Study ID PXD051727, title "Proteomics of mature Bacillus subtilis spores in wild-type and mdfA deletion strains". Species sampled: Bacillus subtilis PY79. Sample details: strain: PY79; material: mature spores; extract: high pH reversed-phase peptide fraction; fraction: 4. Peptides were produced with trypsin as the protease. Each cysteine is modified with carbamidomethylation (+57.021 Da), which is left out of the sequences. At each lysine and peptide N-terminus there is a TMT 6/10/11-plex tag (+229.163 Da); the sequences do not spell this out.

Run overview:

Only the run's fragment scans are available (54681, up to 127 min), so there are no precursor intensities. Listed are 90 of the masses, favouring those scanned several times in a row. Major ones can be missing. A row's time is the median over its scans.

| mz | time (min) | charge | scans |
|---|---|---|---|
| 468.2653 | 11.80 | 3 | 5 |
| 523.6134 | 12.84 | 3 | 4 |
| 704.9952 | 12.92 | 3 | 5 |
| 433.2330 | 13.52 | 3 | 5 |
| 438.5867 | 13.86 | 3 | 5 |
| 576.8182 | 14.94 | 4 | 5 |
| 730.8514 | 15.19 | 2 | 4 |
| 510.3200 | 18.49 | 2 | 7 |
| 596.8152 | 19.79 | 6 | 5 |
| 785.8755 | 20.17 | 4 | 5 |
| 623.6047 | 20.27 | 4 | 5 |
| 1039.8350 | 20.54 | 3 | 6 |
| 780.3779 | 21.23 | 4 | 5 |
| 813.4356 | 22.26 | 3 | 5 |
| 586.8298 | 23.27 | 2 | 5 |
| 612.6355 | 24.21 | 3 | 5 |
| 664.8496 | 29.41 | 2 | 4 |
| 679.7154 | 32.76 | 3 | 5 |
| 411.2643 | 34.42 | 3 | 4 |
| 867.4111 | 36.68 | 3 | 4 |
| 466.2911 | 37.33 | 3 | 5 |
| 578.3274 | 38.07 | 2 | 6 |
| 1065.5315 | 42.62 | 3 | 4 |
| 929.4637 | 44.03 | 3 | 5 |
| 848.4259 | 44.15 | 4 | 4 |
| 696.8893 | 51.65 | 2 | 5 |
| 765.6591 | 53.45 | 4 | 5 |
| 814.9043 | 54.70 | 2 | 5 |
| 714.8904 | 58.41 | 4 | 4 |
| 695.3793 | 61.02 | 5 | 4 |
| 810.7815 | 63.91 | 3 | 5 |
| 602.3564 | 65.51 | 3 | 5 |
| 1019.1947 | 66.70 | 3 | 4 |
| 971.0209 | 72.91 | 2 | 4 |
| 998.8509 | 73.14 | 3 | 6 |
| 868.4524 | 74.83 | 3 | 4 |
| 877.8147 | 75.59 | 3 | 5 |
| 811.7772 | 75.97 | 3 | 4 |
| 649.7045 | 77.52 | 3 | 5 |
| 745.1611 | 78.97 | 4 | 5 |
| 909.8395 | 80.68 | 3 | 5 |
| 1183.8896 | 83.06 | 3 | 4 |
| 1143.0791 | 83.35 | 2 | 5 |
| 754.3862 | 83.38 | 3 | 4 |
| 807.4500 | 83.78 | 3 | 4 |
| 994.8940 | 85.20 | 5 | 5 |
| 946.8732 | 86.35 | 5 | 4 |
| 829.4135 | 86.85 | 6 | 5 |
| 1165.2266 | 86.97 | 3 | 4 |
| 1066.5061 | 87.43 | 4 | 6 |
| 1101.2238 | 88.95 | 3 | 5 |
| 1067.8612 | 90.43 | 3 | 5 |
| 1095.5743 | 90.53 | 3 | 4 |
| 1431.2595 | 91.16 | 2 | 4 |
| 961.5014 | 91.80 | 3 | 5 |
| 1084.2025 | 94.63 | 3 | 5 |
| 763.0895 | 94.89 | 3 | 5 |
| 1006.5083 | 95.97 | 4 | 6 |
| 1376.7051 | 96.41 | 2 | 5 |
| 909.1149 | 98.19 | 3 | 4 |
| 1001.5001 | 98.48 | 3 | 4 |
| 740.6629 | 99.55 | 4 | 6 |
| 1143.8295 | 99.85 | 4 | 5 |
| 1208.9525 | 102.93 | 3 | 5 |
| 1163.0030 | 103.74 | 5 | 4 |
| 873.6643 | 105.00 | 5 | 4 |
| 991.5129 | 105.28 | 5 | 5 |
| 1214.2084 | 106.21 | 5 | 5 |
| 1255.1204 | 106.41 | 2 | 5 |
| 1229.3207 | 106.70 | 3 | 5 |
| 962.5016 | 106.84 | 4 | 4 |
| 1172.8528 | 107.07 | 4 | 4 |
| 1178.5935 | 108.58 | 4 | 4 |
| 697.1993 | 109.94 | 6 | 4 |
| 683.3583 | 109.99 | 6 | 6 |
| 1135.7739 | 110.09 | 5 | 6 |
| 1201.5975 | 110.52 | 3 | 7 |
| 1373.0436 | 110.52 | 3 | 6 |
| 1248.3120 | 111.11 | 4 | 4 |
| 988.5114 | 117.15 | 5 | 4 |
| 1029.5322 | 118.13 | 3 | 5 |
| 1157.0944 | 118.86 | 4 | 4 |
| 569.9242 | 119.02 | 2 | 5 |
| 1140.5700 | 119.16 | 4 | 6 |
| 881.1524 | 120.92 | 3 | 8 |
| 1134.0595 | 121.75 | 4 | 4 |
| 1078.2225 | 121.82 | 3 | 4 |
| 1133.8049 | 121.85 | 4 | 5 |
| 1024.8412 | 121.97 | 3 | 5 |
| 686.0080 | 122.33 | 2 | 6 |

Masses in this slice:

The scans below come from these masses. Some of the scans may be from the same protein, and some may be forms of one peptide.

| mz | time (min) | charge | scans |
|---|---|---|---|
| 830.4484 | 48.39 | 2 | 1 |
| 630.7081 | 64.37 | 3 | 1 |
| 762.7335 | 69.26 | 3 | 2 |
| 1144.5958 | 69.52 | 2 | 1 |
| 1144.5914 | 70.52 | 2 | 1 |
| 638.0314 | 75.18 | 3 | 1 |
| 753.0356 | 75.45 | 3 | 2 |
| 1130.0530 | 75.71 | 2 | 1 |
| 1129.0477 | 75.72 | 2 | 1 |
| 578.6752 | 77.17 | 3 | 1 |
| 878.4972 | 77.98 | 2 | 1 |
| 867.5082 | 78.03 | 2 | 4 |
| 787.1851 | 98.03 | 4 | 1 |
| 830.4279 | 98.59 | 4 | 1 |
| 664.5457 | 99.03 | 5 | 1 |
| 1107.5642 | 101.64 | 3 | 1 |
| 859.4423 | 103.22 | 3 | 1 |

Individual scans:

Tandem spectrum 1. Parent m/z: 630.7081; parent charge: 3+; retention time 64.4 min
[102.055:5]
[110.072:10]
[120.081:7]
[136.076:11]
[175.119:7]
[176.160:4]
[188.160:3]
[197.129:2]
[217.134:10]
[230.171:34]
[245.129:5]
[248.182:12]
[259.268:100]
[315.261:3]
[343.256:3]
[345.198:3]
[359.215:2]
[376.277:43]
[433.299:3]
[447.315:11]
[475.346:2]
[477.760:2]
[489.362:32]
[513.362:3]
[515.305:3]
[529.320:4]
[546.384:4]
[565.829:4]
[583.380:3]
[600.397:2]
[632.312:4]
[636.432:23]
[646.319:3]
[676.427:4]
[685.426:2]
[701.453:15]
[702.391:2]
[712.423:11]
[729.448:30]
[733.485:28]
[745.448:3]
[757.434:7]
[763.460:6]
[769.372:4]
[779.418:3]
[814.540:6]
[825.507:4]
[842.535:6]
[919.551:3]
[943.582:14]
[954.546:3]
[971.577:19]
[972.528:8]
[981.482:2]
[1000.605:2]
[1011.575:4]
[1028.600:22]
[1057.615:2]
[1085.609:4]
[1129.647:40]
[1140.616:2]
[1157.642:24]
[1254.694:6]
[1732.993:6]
Sequences that fit:
* RLTEIEGEPFLK (confident)
What each peak is: 376.277 = y(1) | 489.362 = y(2) | 636.432 = y(3) | 733.485 = y(4) | 919.551 = y(6) | 729.448 = b(4) | 842.535 = b(5) | 971.577 = b(6) | 1028.600 = b(7) | 1157.642 = b(8) | 1254.694 = b(9) | 583.380 = b(3)-NH3 | 712.423 = b(4)-NH3 | 825.507 = b(5)-NH3 | 954.546 = b(6)-NH3 | 1011.575 = b(7)-NH3 | 1140.616 = b(8)-NH3 | 701.453 = a(4) | 814.540 = a(5) | 943.582 = a(6) | 1000.605 = a(7) | 1129.647 = a(8) | 217.134 = internal-PF-CO | 245.129 = internal-PF | 102.055 = immonium E | 120.081 = immonium F | 230.171 = tag ion

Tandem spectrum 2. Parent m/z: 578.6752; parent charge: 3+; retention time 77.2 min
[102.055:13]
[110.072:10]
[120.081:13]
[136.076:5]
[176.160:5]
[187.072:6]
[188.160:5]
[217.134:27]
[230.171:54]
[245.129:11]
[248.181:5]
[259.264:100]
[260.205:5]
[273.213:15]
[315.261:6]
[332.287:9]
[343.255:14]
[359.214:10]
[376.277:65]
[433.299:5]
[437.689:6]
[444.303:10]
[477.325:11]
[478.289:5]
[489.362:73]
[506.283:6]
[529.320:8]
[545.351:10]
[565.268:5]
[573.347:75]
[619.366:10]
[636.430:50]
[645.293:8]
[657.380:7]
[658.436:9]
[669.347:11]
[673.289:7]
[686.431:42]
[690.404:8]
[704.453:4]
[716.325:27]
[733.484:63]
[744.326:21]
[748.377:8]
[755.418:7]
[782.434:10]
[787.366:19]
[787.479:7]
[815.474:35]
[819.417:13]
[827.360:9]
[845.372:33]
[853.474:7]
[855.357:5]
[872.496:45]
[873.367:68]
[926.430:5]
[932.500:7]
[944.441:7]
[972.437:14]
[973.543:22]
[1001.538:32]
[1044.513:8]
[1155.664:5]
Against scan 1, the neutral mass is about 156.10 Da lighter. The peaks in common include that scan's y(1), y(2), y(3) and y(4). Shifted by that mass: scan 1's b(4) to 573.347 (b(3) here), b(5) to 686.431 (b(4) here), b(6) to 815.474 (b(5) here), b(7) to 872.496 (b(6) here), b(8) to 1001.538 (b(7) here).
Sequences that fit:
* LTEIEGEPFLK (confident)
What each peak is: 376.277 = y(1) | 489.362 = y(2) | 636.430 = y(3) | 733.484 = y(4) | 343.255 = b(1) | 444.303 = b(2) | 573.347 = b(3) | 686.431 = b(4) | 815.474 = b(5) | 872.496 = b(6) | 1001.538 = b(7) | 315.261 = a(1) | 545.351 = a(3) | 658.436 = a(4) | 787.479 = a(5) | 973.543 = a(7) | 187.072 = internal-EG | 217.134 = internal-PF-CO | 245.129 = internal-PF | 102.055 = immonium E | 120.081 = immonium F | 230.171 = tag ion

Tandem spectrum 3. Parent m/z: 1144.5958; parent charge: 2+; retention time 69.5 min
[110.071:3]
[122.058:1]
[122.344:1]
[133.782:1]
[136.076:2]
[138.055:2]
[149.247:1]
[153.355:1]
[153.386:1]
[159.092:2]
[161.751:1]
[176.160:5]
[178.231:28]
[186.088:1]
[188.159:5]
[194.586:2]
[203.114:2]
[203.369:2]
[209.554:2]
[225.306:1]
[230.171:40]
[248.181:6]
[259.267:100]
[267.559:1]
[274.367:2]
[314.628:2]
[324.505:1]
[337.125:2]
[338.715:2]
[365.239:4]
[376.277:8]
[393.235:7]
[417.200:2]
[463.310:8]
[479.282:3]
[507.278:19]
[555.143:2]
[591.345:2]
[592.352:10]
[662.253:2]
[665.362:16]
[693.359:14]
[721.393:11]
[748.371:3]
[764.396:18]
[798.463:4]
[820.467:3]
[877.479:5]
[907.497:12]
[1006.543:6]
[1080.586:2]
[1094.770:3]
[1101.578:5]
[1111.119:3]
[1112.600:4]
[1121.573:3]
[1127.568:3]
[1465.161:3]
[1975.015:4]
Sequences that fit:
* YNWALQNM(ox)ISVEESK picked at isotope +2 (probable)
What each peak is: 376.277 = y(1) | 463.310 = y(2) | 592.352 = y(3) | 721.393 = y(4) | 820.467 = y(5) | 907.497 = y(6) | 393.235 = b(1) | 507.278 = b(2) | 693.359 = b(3) | 764.396 = b(4) | 877.479 = b(5) | 1101.578 = b(7)-H2O | 365.239 = a(1) | 479.282 = a(2) | 665.362 = a(3) | 136.076 = immonium Y | 159.092 = immonium W | 230.171 = tag ion

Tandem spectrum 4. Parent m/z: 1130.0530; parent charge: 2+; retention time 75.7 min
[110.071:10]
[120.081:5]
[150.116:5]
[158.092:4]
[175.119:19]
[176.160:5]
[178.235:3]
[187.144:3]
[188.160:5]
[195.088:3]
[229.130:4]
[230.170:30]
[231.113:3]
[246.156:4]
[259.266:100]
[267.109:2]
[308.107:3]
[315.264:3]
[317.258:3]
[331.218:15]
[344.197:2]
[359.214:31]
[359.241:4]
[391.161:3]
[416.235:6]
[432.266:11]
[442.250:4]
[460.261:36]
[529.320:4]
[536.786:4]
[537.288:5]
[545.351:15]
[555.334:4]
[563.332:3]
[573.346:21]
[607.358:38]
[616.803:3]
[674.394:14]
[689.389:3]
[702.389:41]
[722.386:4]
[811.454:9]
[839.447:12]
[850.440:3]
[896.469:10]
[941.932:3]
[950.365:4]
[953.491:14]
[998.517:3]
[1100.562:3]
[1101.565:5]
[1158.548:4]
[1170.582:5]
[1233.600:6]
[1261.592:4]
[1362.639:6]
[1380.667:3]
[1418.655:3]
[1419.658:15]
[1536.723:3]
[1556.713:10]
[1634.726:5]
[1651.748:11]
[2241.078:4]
Sequences that fit:
* ETLEHGGFCFQDFTLAR picked at isotope +2 (possible)
* ETLEHGGFCFQ(deam)DFTLAR picked at isotope +1 (possible)
What each peak is (first sequence): 175.119 = y(1) | 246.156 = y(2) | 359.241 = y(3) | 607.358 = y(5) | 722.386 = y(6) | 850.440 = y(7) | 1418.655 = y(12) | 359.214 = b(1) | 460.261 = b(2) | 573.346 = b(3) | 702.389 = b(4) | 839.447 = b(5) | 896.469 = b(6) | 953.491 = b(7) | 1100.562 = b(8) | 158.092 = y(1)-NH3 | 229.130 = y(2)-NH3 | 442.250 = b(2)-H2O | 555.334 = b(3)-H2O | 331.218 = a(1) | 432.266 = a(2) | 545.351 = a(3) | 674.394 = a(4) | 811.454 = a(5) | 195.088 = internal-HG | 267.109 = internal-EH | 308.107 = internal-FC | 391.161 = internal-FQD | 110.071 = immonium H | 120.081 = immonium F | 230.170 = tag ion | 1101.565 = b(8) 13C | 1419.658 = y(12) 13C

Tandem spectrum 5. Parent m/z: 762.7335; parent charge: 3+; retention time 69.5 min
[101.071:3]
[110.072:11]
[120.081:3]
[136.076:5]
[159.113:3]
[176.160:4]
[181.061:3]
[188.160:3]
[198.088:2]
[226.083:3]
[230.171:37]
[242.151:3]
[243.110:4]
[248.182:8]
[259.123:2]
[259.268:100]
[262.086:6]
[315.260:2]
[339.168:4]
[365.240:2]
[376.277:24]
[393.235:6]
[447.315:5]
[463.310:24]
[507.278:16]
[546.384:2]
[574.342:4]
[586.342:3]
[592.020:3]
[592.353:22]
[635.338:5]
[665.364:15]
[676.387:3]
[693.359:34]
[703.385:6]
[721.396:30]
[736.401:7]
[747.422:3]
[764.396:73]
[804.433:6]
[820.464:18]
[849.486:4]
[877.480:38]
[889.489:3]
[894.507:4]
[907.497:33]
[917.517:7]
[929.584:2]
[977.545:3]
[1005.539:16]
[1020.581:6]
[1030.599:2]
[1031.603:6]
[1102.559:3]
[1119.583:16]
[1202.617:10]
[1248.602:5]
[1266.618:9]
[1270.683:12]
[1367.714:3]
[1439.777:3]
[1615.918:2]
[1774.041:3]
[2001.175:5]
Sequences that fit:
* YNWALQNM(ox)ISVEESK (confident)
What each peak is: 376.277 = y(1) | 463.310 = y(2) | 592.353 = y(3) | 721.396 = y(4) | 820.464 = y(5) | 907.497 = y(6) | 1020.581 = y(7) | 393.235 = b(1) | 507.278 = b(2) | 693.359 = b(3) | 764.396 = b(4) | 877.480 = b(5) | 1005.539 = b(6) | 1119.583 = b(7) | 1266.618 = b(8) | 574.342 = y(3)-H2O | 703.385 = y(4)-H2O | 889.489 = y(6)-H2O | 1102.559 = b(7)-NH3 | 1202.617 = b(8)-CH4SO | 1248.602 = b(8)-H2O | 365.240 = a(1) | 665.364 = a(3) | 736.401 = a(4) | 849.486 = a(5) | 977.545 = a(6) | 242.151 = internal-LQ | 243.110 = internal-QN | 262.086 = internal-NM(ox) | 101.071 = immonium Q | 136.076 = immonium Y | 230.171 = tag ion

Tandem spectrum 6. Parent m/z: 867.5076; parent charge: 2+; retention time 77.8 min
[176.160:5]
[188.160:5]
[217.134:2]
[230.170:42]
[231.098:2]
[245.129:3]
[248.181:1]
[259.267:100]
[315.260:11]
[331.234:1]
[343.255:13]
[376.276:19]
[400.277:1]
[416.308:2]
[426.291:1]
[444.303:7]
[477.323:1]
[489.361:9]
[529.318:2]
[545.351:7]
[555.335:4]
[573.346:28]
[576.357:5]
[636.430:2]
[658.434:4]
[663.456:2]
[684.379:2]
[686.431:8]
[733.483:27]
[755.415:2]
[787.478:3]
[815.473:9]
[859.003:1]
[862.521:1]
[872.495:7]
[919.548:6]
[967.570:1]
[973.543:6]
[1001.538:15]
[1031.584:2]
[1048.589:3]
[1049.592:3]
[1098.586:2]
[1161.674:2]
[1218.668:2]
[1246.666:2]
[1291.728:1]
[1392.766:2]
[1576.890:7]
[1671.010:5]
Same neutral mass as scan 2, at another charge. The peaks in common include that scan's b(4), b(5), b(6), b(7), y(1), y(2), y(3) and y(4).
Sequences that fit:
* LTEIEGEPFLK (confident)
What each peak is: 376.276 = y(1) | 489.361 = y(2) | 636.430 = y(3) | 733.483 = y(4) | 862.521 = y(5) | 919.548 = y(6) | 1048.589 = y(7) | 1161.674 = y(8) | 343.255 = b(1) | 444.303 = b(2) | 573.346 = b(3) | 686.431 = b(4) | 815.473 = b(5) | 872.495 = b(6) | 1001.538 = b(7) | 1098.586 = b(8) | 426.291 = b(2)-H2O | 555.335 = b(3)-H2O | 315.260 = a(1) | 416.308 = a(2) | 545.351 = a(3) | 658.434 = a(4) | 787.478 = a(5) | 973.543 = a(7) | 859.003 = precursor-NH3^2 | 217.134 = internal-PF-CO | 231.098 = internal-TE | 245.129 = internal-PF | 230.170 = tag ion | 1049.592 = y(7) 13C

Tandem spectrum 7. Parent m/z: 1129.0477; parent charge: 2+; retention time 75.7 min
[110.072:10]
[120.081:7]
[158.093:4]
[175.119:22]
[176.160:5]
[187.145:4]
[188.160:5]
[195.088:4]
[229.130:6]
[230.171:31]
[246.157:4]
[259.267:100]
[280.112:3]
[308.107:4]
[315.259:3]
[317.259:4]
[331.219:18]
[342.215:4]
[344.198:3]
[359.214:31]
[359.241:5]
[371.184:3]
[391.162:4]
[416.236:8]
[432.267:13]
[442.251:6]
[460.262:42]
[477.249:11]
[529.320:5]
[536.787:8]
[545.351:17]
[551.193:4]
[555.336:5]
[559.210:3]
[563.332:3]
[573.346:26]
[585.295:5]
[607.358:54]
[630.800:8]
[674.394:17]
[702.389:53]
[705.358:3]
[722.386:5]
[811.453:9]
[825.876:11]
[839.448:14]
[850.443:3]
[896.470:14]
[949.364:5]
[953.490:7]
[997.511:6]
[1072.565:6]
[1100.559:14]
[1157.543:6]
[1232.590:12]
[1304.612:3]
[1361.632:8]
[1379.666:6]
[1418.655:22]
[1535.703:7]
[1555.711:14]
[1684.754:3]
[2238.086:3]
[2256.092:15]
Sequences that fit:
* ETLEHGGFCFQDFTLAR (confident)
What each peak is: 175.119 = y(1) | 246.157 = y(2) | 359.241 = y(3) | 607.358 = y(5) | 722.386 = y(6) | 850.443 = y(7) | 997.511 = y(8) | 1157.543 = y(9) | 1304.612 = y(10) | 1361.632 = y(11) | 1418.655 = y(12) | 1555.711 = y(13) | 1684.754 = y(14) | 359.214 = b(1) | 460.262 = b(2) | 573.346 = b(3) | 702.389 = b(4) | 839.448 = b(5) | 896.470 = b(6) | 953.490 = b(7) | 1100.559 = b(8) | 630.800 = b(9)^2 | 825.876 = b(12)^2 | 158.093 = y(1)-NH3 | 229.130 = y(2)-NH3 | 342.215 = y(3)-NH3 | 705.358 = y(6)-NH3 | 442.251 = b(2)-H2O | 555.336 = b(3)-H2O | 331.219 = a(1) | 432.267 = a(2) | 545.351 = a(3) | 674.394 = a(4) | 811.453 = a(5) | 1072.565 = a(8) | 195.088 = internal-HG | 280.112 = internal-FC-CO | 308.107 = internal-FC | 391.162 = internal-FQD | 551.193 = internal-CFQD | 110.072 = immonium H | 120.081 = immonium F | 230.171 = tag ion

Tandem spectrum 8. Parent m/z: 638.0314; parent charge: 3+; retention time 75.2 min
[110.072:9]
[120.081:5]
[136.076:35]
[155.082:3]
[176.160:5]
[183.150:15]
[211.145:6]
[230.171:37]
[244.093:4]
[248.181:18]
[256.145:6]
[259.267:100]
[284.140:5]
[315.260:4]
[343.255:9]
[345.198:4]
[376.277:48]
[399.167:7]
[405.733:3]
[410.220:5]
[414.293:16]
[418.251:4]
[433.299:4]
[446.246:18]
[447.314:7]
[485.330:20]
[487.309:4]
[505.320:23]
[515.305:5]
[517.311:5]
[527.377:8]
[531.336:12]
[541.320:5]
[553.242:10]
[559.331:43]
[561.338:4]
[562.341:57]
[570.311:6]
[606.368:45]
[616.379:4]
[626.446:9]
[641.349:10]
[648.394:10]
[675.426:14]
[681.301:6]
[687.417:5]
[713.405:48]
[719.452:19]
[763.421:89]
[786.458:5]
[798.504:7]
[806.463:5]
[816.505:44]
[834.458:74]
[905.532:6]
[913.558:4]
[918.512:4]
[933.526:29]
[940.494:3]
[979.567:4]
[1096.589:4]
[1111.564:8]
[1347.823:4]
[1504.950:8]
Sequences that fit:
* LAAYDAVYPLTEK (confident)
What each peak is: 376.277 = y(1) | 505.320 = y(2) | 606.368 = y(3) | 719.452 = y(4) | 816.505 = y(5) | 979.567 = y(6) | 343.255 = b(1) | 414.293 = b(2) | 485.330 = b(3) | 648.394 = b(4) | 763.421 = b(5) | 834.458 = b(6) | 933.526 = b(7) | 1096.589 = b(8) | 487.309 = y(2)-H2O | 315.260 = a(1) | 806.463 = a(6) | 905.532 = a(7) | 183.150 = internal-PL-CO | 211.145 = internal-PL | 136.076 = immonium Y | 230.171 = tag ion

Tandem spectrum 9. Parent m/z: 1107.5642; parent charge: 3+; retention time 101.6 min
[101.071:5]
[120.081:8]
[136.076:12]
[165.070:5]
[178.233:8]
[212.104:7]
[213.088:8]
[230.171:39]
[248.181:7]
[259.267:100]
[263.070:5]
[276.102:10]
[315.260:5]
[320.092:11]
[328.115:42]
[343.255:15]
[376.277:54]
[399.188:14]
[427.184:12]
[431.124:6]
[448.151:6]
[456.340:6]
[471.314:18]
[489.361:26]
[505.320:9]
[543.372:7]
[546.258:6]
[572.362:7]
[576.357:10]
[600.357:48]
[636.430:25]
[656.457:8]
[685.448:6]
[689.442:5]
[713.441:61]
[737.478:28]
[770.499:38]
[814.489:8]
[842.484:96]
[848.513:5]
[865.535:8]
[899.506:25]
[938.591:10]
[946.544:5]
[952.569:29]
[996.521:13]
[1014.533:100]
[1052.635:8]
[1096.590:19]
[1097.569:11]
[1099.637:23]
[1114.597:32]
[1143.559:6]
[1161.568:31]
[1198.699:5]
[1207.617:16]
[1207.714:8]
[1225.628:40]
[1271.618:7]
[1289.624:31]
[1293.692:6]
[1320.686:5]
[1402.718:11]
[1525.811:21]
Sequences that fit:
* LQELEGN(deam)M(ox)QIAASYPDDVFSQTFLK picked at isotope +1 (probable)
What each peak is: 376.277 = y(1) | 489.361 = y(2) | 636.430 = y(3) | 737.478 = y(4) | 865.535 = y(5) | 952.569 = y(6) | 1099.637 = y(7) | 1198.699 = y(8) | 1525.811 = y(11) | 343.255 = b(1) | 471.314 = b(2) | 600.357 = b(3) | 713.441 = b(4) | 842.484 = b(5) | 899.506 = b(6) | 1014.533 = b(7) | 1161.568 = b(8) | 1289.624 = b(9) | 1402.718 = b(10) | 848.513 = y(5)-NH3 | 996.521 = b(7)-H2O | 1097.569 = b(8)-CH4SO | 1143.559 = b(8)-H2O | 1225.628 = b(9)-CH4SO | 1271.618 = b(9)-H2O | 315.260 = a(1) | 572.362 = a(3) | 685.448 = a(4) | 814.489 = a(5) | 213.088 = internal-PD | 263.070 = internal-N(deam)M(ox) | 276.102 = internal-M(ox)Q | 320.092 = internal-GN(deam)M(ox) | 328.115 = internal-PDD | 427.184 = internal-PDDV | 448.151 = internal-GN(deam)M(ox)Q | 101.071 = immonium Q | 120.081 = immonium F | 136.076 = immonium Y | 230.171 = tag ion

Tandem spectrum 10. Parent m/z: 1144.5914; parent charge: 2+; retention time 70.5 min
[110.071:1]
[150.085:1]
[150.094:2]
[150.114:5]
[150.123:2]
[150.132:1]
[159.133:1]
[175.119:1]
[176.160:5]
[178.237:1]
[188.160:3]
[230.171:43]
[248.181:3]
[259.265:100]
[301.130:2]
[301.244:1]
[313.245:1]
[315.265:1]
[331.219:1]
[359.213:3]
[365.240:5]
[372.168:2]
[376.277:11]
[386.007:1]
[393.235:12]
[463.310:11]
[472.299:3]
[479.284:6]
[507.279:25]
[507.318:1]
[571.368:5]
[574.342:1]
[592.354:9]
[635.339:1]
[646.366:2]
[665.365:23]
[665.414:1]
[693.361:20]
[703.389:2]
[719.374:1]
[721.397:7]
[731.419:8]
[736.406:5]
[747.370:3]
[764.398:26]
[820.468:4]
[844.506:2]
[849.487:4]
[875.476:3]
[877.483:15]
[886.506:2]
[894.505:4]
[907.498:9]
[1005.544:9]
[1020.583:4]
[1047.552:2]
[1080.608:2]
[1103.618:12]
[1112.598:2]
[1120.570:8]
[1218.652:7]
Sequences that fit:
* YNWALQN(deam)M(ox)ISVEESK picked at isotope +1 (probable)
What each peak is: 376.277 = y(1) | 463.310 = y(2) | 592.354 = y(3) | 721.397 = y(4) | 820.468 = y(5) | 907.498 = y(6) | 1020.583 = y(7) | 393.235 = b(1) | 507.279 = b(2) | 693.361 = b(3) | 764.398 = b(4) | 877.483 = b(5) | 1005.544 = b(6) | 1120.570 = b(7) | 574.342 = y(3)-H2O | 703.389 = y(4)-H2O | 1103.618 = y(8)-CH4SO | 1218.652 = y(9)-CH4SO | 747.370 = b(4)-NH3 | 365.240 = a(1) | 479.284 = a(2) | 665.365 = a(3) | 736.406 = a(4) | 849.487 = a(5) | 301.130 = internal-NW | 372.168 = internal-NWA | 230.171 = tag ion

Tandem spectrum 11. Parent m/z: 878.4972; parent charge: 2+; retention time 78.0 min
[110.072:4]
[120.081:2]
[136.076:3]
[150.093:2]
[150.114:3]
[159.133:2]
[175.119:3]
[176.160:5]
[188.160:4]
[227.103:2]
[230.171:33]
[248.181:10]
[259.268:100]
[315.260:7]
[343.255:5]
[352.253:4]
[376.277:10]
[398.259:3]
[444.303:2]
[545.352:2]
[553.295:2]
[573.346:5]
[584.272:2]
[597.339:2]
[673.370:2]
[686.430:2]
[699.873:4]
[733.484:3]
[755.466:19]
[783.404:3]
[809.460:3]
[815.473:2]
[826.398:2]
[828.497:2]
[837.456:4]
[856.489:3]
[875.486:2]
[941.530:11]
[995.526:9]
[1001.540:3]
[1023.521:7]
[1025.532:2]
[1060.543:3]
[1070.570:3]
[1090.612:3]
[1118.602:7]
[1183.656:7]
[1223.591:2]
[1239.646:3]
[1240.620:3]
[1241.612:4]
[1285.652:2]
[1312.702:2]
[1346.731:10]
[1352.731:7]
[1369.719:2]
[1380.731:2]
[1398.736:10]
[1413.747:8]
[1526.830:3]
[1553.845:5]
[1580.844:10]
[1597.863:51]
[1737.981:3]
Against scan 2, the neutral mass is about 21.98 Da heavier. Recurring here: scan 2's b(1), b(2), b(3), b(4), b(5), y(1) and y(4). Moved by the same mass: scan 2's b(7) to 1023.521.
Sequences that fit:
* LTEIEGEPFLK with a sodium ion in place of a proton (+21.982 Da) (unlocalised) (probable)
What each peak is: 376.277 = y(1) | 733.484 = y(4) | 941.530 = y(6) | 1070.570 = y(7) | 1183.656 = y(8) | 1312.702 = y(9) | 1413.747 = y(10) | 343.255 = b(1) | 444.303 = b(2) | 573.346 = b(3) | 686.430 = b(4) | 815.473 = b(5) | 1023.521 = b(7) | 1380.731 = b(10) | 315.260 = a(1) | 545.352 = a(3) | 995.526 = a(7) | 1352.731 = a(10) | 120.081 = immonium F | 230.171 = tag ion

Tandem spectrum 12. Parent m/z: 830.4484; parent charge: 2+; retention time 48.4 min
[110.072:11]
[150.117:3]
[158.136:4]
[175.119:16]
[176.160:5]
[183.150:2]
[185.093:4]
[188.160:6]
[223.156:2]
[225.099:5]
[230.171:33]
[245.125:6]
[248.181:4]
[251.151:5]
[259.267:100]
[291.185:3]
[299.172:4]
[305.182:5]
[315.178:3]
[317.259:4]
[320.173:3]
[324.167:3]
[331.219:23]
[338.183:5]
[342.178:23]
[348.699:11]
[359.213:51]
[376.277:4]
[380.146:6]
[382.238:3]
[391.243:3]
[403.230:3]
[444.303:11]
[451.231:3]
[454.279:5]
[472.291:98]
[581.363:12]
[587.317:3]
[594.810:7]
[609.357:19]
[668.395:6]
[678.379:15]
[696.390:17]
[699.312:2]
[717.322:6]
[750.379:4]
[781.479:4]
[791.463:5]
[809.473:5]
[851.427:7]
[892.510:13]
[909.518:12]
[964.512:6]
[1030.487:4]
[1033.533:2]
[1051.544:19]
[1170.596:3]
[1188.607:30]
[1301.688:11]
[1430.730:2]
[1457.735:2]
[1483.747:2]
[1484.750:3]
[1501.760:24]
Sequences that fit:
* ELHSITYDLPSR (confident)
What each peak is: 175.119 = y(1) | 587.317 = y(5) | 750.379 = y(6) | 851.427 = y(7) | 964.512 = y(8) | 1051.544 = y(9) | 359.213 = b(1) | 609.357 = b(3) | 696.390 = b(4) | 809.473 = b(5) | 1188.607 = b(8) | 594.810 = b(8)^2 | 1301.688 = b(9) | 245.125 = y(2)-NH3 | 342.178 = y(3)-NH3 | 454.279 = y(4)-H2O | 1033.533 = y(9)-H2O | 678.379 = b(4)-H2O | 791.463 = b(5)-H2O | 892.510 = b(6)-H2O | 1170.596 = b(8)-H2O | 331.219 = a(1) | 444.303 = a(2) | 581.363 = a(3) | 668.395 = a(4) | 781.479 = a(5) | 185.093 = internal-PS | 223.156 = internal-LH-CO | 225.099 = internal-HS | 251.151 = internal-LH | 320.173 = internal-LHS-H2O | 338.183 = internal-LHS | 380.146 = internal-TYD | 110.072 = immonium H | 230.171 = tag ion

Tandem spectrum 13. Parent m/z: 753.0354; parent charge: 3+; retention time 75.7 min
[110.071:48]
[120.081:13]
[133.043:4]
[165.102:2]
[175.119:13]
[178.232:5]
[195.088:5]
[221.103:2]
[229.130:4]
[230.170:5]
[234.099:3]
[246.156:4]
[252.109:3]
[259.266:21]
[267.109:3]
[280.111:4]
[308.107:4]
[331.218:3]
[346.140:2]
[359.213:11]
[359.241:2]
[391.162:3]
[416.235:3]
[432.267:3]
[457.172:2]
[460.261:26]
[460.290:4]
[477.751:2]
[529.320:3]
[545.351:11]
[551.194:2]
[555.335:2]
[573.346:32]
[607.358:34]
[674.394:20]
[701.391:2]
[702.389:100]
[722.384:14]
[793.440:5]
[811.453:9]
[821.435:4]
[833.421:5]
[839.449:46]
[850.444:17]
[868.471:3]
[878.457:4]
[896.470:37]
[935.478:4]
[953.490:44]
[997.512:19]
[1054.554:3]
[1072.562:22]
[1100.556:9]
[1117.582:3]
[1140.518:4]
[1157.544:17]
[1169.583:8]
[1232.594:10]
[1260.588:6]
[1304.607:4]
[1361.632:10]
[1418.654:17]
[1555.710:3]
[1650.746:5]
Same neutral mass as scan 7, in a different charge state and at about the same time. Recurring here: scan 7's y(6), y(7), y(8), y(9), y(10), y(11), y(12) and y(13).
Sequences that fit:
* ETLEHGGFCFQDFTLAR (confident)
What each peak is: 175.119 = y(1) | 246.156 = y(2) | 359.241 = y(3) | 460.290 = y(4) | 607.358 = y(5) | 722.384 = y(6) | 850.444 = y(7) | 997.512 = y(8) | 1157.544 = y(9) | 1304.607 = y(10) | 1361.632 = y(11) | 1418.654 = y(12) | 1555.710 = y(13) | 359.213 = b(1) | 460.261 = b(2) | 573.346 = b(3) | 702.389 = b(4) | 839.449 = b(5) | 896.470 = b(6) | 953.490 = b(7) | 1100.556 = b(8) | 1260.588 = b(9) | 1650.746 = b(12) | 229.130 = y(2)-NH3 | 833.421 = y(7)-NH3 | 1140.518 = y(9)-NH3 | 555.335 = b(3)-H2O | 821.435 = b(5)-H2O | 878.457 = b(6)-H2O | 935.478 = b(7)-H2O | 331.218 = a(1) | 432.267 = a(2) | 545.351 = a(3) | 674.394 = a(4) | 811.453 = a(5) | 868.471 = a(6) | 1072.562 = a(8) | 1232.594 = a(9) | 195.088 = internal-HG | 252.109 = internal-HGG | 267.109 = internal-EH | 280.111 = internal-FC-CO | 308.107 = internal-FC | 391.162 = internal-FQD | 551.194 = internal-CFQD | 110.071 = immonium H | 120.081 = immonium F | 133.043 = immonium C(cam) | 230.170 = tag ion

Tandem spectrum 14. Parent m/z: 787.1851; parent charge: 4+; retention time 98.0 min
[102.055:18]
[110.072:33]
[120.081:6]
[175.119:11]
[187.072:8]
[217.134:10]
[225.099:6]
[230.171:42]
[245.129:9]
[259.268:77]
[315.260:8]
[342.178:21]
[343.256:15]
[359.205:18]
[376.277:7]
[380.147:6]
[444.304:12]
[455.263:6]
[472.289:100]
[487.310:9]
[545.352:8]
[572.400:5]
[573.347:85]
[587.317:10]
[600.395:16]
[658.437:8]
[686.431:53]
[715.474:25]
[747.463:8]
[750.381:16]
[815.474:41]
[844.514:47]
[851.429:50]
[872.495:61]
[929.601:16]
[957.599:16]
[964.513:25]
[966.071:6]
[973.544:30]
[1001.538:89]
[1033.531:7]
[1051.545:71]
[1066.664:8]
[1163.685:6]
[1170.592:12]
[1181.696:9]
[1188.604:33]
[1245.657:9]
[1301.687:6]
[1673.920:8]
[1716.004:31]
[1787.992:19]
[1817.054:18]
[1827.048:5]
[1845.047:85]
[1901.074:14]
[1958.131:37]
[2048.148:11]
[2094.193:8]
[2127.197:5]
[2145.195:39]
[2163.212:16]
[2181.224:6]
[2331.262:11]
Against scan 2, this peptide measures about 1411.71 Da heavier. Recurring here: that scan's b(1), b(2), b(3), b(4), b(5), b(6) and b(7). Moved by the same mass: scan 2's y(1) to 1787.992 (y(13) here), y(2) to 1901.074 (y(14) here), y(3) to 2048.148 (y(15) here), y(4) to 2145.195 (y(16) here).
Sequences that fit:
* LTEIEGEPFLKELHSITYDLPSR (confident)
What each peak is: 175.119 = y(1) | 359.205 = y(3) | 472.289 = y(4) | 587.317 = y(5) | 750.381 = y(6) | 851.429 = y(7) | 964.513 = y(8) | 1051.545 = y(9) | 1188.604 = y(10) | 1301.687 = y(11) | 1787.992 = y(13) | 1901.074 = y(14) | 2048.148 = y(15) | 2145.195 = y(16) | 2331.262 = y(18) | 343.256 = b(1) | 444.304 = b(2) | 573.347 = b(3) | 686.431 = b(4) | 815.474 = b(5) | 872.495 = b(6) | 1001.538 = b(7) | 1245.657 = b(9) | 1716.004 = b(11) | 1845.047 = b(12) | 1958.131 = b(13) | 245.129 = y(2)-NH3 | 342.178 = y(3)-NH3 | 455.263 = y(4)-NH3 | 1033.531 = y(9)-H2O | 1170.592 = y(10)-H2O | 2127.197 = y(16)-H2O | 1827.048 = b(12)-H2O | 315.260 = a(1) | 545.352 = a(3) | 658.437 = a(4) | 973.544 = a(7) | 1817.054 = a(12) | 187.072 = internal-EG | 225.099 = internal-HS | 380.147 = internal-TYD | 487.310 = internal-KE | 600.395 = internal-LKE | 715.474 = internal-PFLK | 747.463 = internal-FLKE | 844.514 = internal-PFLKE | 957.599 = internal-PFLKEL | 102.055 = immonium E | 110.072 = immonium H | 120.081 = immonium F | 230.171 = tag ion

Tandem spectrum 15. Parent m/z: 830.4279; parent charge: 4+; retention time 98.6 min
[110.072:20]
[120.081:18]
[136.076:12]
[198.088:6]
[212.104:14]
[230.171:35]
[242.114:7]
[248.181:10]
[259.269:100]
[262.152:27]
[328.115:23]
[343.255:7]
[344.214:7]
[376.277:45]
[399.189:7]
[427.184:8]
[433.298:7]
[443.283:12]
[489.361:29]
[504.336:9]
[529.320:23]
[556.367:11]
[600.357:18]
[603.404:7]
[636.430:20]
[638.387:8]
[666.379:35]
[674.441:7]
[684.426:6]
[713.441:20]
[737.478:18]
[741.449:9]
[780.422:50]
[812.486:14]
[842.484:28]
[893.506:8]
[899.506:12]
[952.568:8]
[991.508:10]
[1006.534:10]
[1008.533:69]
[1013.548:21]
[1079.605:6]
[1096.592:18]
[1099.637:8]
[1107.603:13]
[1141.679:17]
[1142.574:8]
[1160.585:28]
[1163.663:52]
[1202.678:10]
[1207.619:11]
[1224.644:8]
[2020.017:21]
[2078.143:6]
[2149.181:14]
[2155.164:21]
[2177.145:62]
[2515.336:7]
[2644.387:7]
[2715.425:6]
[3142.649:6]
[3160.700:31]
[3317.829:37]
Sequences that fit:
* LQELEGNM(ox)QIAASYPDDVFSQTFLK (confident)
What each peak is: 376.277 = y(1) | 489.361 = y(2) | 636.430 = y(3) | 737.478 = y(4) | 952.568 = y(6) | 1099.637 = y(7) | 343.255 = b(1) | 600.357 = b(3) | 713.441 = b(4) | 842.484 = b(5) | 899.506 = b(6) | 1013.548 = b(7) | 1160.585 = b(8) | 1096.592 = b(8)-CH4SO | 1142.574 = b(8)-H2O | 1224.644 = b(9)-CH4SO | 328.115 = internal-PDD | 427.184 = internal-PDDV | 120.081 = immonium F | 136.076 = immonium Y | 230.171 = tag ion

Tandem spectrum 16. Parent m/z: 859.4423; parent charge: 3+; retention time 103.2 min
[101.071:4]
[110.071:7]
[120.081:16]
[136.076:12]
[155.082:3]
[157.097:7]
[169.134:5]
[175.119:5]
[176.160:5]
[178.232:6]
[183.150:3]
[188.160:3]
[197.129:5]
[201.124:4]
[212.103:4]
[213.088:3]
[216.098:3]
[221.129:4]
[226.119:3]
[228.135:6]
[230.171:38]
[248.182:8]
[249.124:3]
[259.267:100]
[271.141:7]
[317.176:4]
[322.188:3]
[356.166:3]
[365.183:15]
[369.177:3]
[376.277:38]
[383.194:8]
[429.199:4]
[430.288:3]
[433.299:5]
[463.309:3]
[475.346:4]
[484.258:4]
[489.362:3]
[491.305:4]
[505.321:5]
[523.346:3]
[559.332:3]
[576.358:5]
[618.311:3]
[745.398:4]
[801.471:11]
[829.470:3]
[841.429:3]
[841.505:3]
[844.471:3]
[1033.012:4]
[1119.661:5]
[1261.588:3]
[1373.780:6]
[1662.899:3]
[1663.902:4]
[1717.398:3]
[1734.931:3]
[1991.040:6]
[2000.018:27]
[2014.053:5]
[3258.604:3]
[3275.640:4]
Sequences that fit: no confident match

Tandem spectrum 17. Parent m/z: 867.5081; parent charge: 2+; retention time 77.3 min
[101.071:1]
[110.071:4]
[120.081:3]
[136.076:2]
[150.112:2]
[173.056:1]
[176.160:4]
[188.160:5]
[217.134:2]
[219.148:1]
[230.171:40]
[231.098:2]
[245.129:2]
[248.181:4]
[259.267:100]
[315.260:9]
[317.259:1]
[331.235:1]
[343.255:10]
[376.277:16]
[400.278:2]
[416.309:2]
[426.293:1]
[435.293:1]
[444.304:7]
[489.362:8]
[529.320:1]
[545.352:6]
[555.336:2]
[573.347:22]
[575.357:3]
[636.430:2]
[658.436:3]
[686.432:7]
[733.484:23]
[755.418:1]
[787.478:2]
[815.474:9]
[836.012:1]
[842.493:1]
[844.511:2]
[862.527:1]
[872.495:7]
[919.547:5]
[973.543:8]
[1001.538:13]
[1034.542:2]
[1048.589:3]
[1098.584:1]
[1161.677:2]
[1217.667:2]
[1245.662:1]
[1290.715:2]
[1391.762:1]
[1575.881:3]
The same precursor as scan 6. Recurring here: scan 6's y(1), y(2), y(3), y(4), y(5), y(6), y(7) and y(8).
Sequences that fit:
* LTEIEGEPFLK (confident)
What each peak is: 376.277 = y(1) | 489.362 = y(2) | 636.430 = y(3) | 733.484 = y(4) | 862.527 = y(5) | 919.547 = y(6) | 1048.589 = y(7) | 1161.677 = y(8) | 1290.715 = y(9) | 1391.762 = y(10) | 343.255 = b(1) | 444.304 = b(2) | 573.347 = b(3) | 686.432 = b(4) | 815.474 = b(5) | 872.495 = b(6) | 1001.538 = b(7) | 1098.584 = b(8) | 1245.662 = b(9) | 844.511 = y(5)-H2O | 426.293 = b(2)-H2O | 555.336 = b(3)-H2O | 315.260 = a(1) | 416.309 = a(2) | 545.352 = a(3) | 658.436 = a(4) | 787.478 = a(5) | 973.543 = a(7) | 1217.667 = a(9) | 217.134 = internal-PF-CO | 231.098 = internal-TE | 245.129 = internal-PF | 120.081 = immonium F | 230.171 = tag ion

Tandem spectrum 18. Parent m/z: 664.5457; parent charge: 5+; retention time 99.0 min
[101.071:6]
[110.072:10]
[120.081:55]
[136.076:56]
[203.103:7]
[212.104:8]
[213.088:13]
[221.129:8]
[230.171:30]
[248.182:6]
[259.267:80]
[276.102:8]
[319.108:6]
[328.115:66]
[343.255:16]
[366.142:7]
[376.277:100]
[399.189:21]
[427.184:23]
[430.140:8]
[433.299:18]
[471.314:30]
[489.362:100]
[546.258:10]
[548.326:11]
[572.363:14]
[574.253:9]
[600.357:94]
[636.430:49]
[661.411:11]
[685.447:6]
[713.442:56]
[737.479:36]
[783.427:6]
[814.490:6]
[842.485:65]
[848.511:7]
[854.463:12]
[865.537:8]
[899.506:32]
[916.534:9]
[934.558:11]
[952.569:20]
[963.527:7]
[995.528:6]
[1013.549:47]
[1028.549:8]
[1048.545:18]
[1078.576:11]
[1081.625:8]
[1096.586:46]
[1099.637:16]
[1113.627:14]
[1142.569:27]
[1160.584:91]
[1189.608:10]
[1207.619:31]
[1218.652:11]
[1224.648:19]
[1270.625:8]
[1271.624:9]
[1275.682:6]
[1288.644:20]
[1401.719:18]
The same neutral mass as scan 15, in a different charge state and at about the same time. Recurring here: scan 15's b(7), b(8), y(1), y(2), y(3), y(4), y(6) and y(7).
Sequences that fit:
* LQELEGNM(ox)QIAASYPDDVFSQTFLK (confident)
What each peak is: 376.277 = y(1) | 489.362 = y(2) | 636.430 = y(3) | 737.479 = y(4) | 865.537 = y(5) | 952.569 = y(6) | 1099.637 = y(7) | 343.255 = b(1) | 471.314 = b(2) | 600.357 = b(3) | 713.442 = b(4) | 842.485 = b(5) | 899.506 = b(6) | 1013.549 = b(7) | 1160.584 = b(8) | 1288.644 = b(9) | 1401.719 = b(10) | 848.511 = y(5)-NH3 | 934.558 = y(6)-H2O | 1081.625 = y(7)-H2O | 1096.586 = b(8)-CH4SO | 1142.569 = b(8)-H2O | 1224.648 = b(9)-CH4SO | 1270.625 = b(9)-H2O | 1271.624 = b(9)-NH3 | 572.363 = a(3) | 685.447 = a(4) | 814.490 = a(5) | 213.088 = internal-PD | 276.102 = internal-M(ox)Q | 319.108 = internal-GNM(ox) | 328.115 = internal-PDD | 427.184 = internal-PDDV | 574.253 = internal-PDDVF | 101.071 = immonium Q | 120.081 = immonium F | 136.076 = immonium Y | 230.171 = tag ion

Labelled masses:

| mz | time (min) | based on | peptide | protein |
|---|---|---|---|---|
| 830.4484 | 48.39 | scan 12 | ELHSITYDLPSR | cotS |
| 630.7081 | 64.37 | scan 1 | RLTEIEGEPFLK | cotS |
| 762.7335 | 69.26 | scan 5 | YNWALQNM(ox)ISVEESK | cotS |
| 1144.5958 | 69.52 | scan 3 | YNWALQNM(ox)ISVEESK picked at isotope +2 | cotS |
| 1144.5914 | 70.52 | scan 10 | YNWALQN(deam)M(ox)ISVEESK picked at isotope +1 | cotS |
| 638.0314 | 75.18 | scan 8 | LAAYDAVYPLTEK | cotS |
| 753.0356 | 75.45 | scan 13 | ETLEHGGFCFQDFTLAR | cotS |
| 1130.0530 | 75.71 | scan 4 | ETLEHGGFCFQDFTLAR picked at isotope +2 (uncertain) | cotS |
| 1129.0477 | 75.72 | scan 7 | ETLEHGGFCFQDFTLAR | cotS |
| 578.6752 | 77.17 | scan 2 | LTEIEGEPFLK | cotS |
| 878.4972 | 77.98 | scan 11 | LTEIEGEPFLK and a sodium ion in place of a proton (+21.982 Da), position not fixed by the fragments | cotS |
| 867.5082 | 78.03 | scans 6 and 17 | LTEIEGEPFLK | cotS |
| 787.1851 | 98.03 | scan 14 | LTEIEGEPFLKELHSITYDLPSR | cotS |
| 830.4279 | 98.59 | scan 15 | LQELEGNM(ox)QIAASYPDDVFSQTFLK | cotS |
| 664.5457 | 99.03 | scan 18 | LQELEGNM(ox)QIAASYPDDVFSQTFLK | cotS |
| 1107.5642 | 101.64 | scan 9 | LQELEGN(deam)M(ox)QIAASYPDDVFSQTFLK picked at isotope +1 | cotS |
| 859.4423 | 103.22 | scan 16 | not assigned | - |

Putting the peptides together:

- Scans 1, 2, 3, 4, 5, 6, 7, 8, 9, 10, 11, 12, 13, 14, 15, 17 and 18: 8 peptides of Spore coat protein S (cotS, P46914). These scans cover residues 154-178, 205-244, 269-281 and 316-330 of its 351 residues.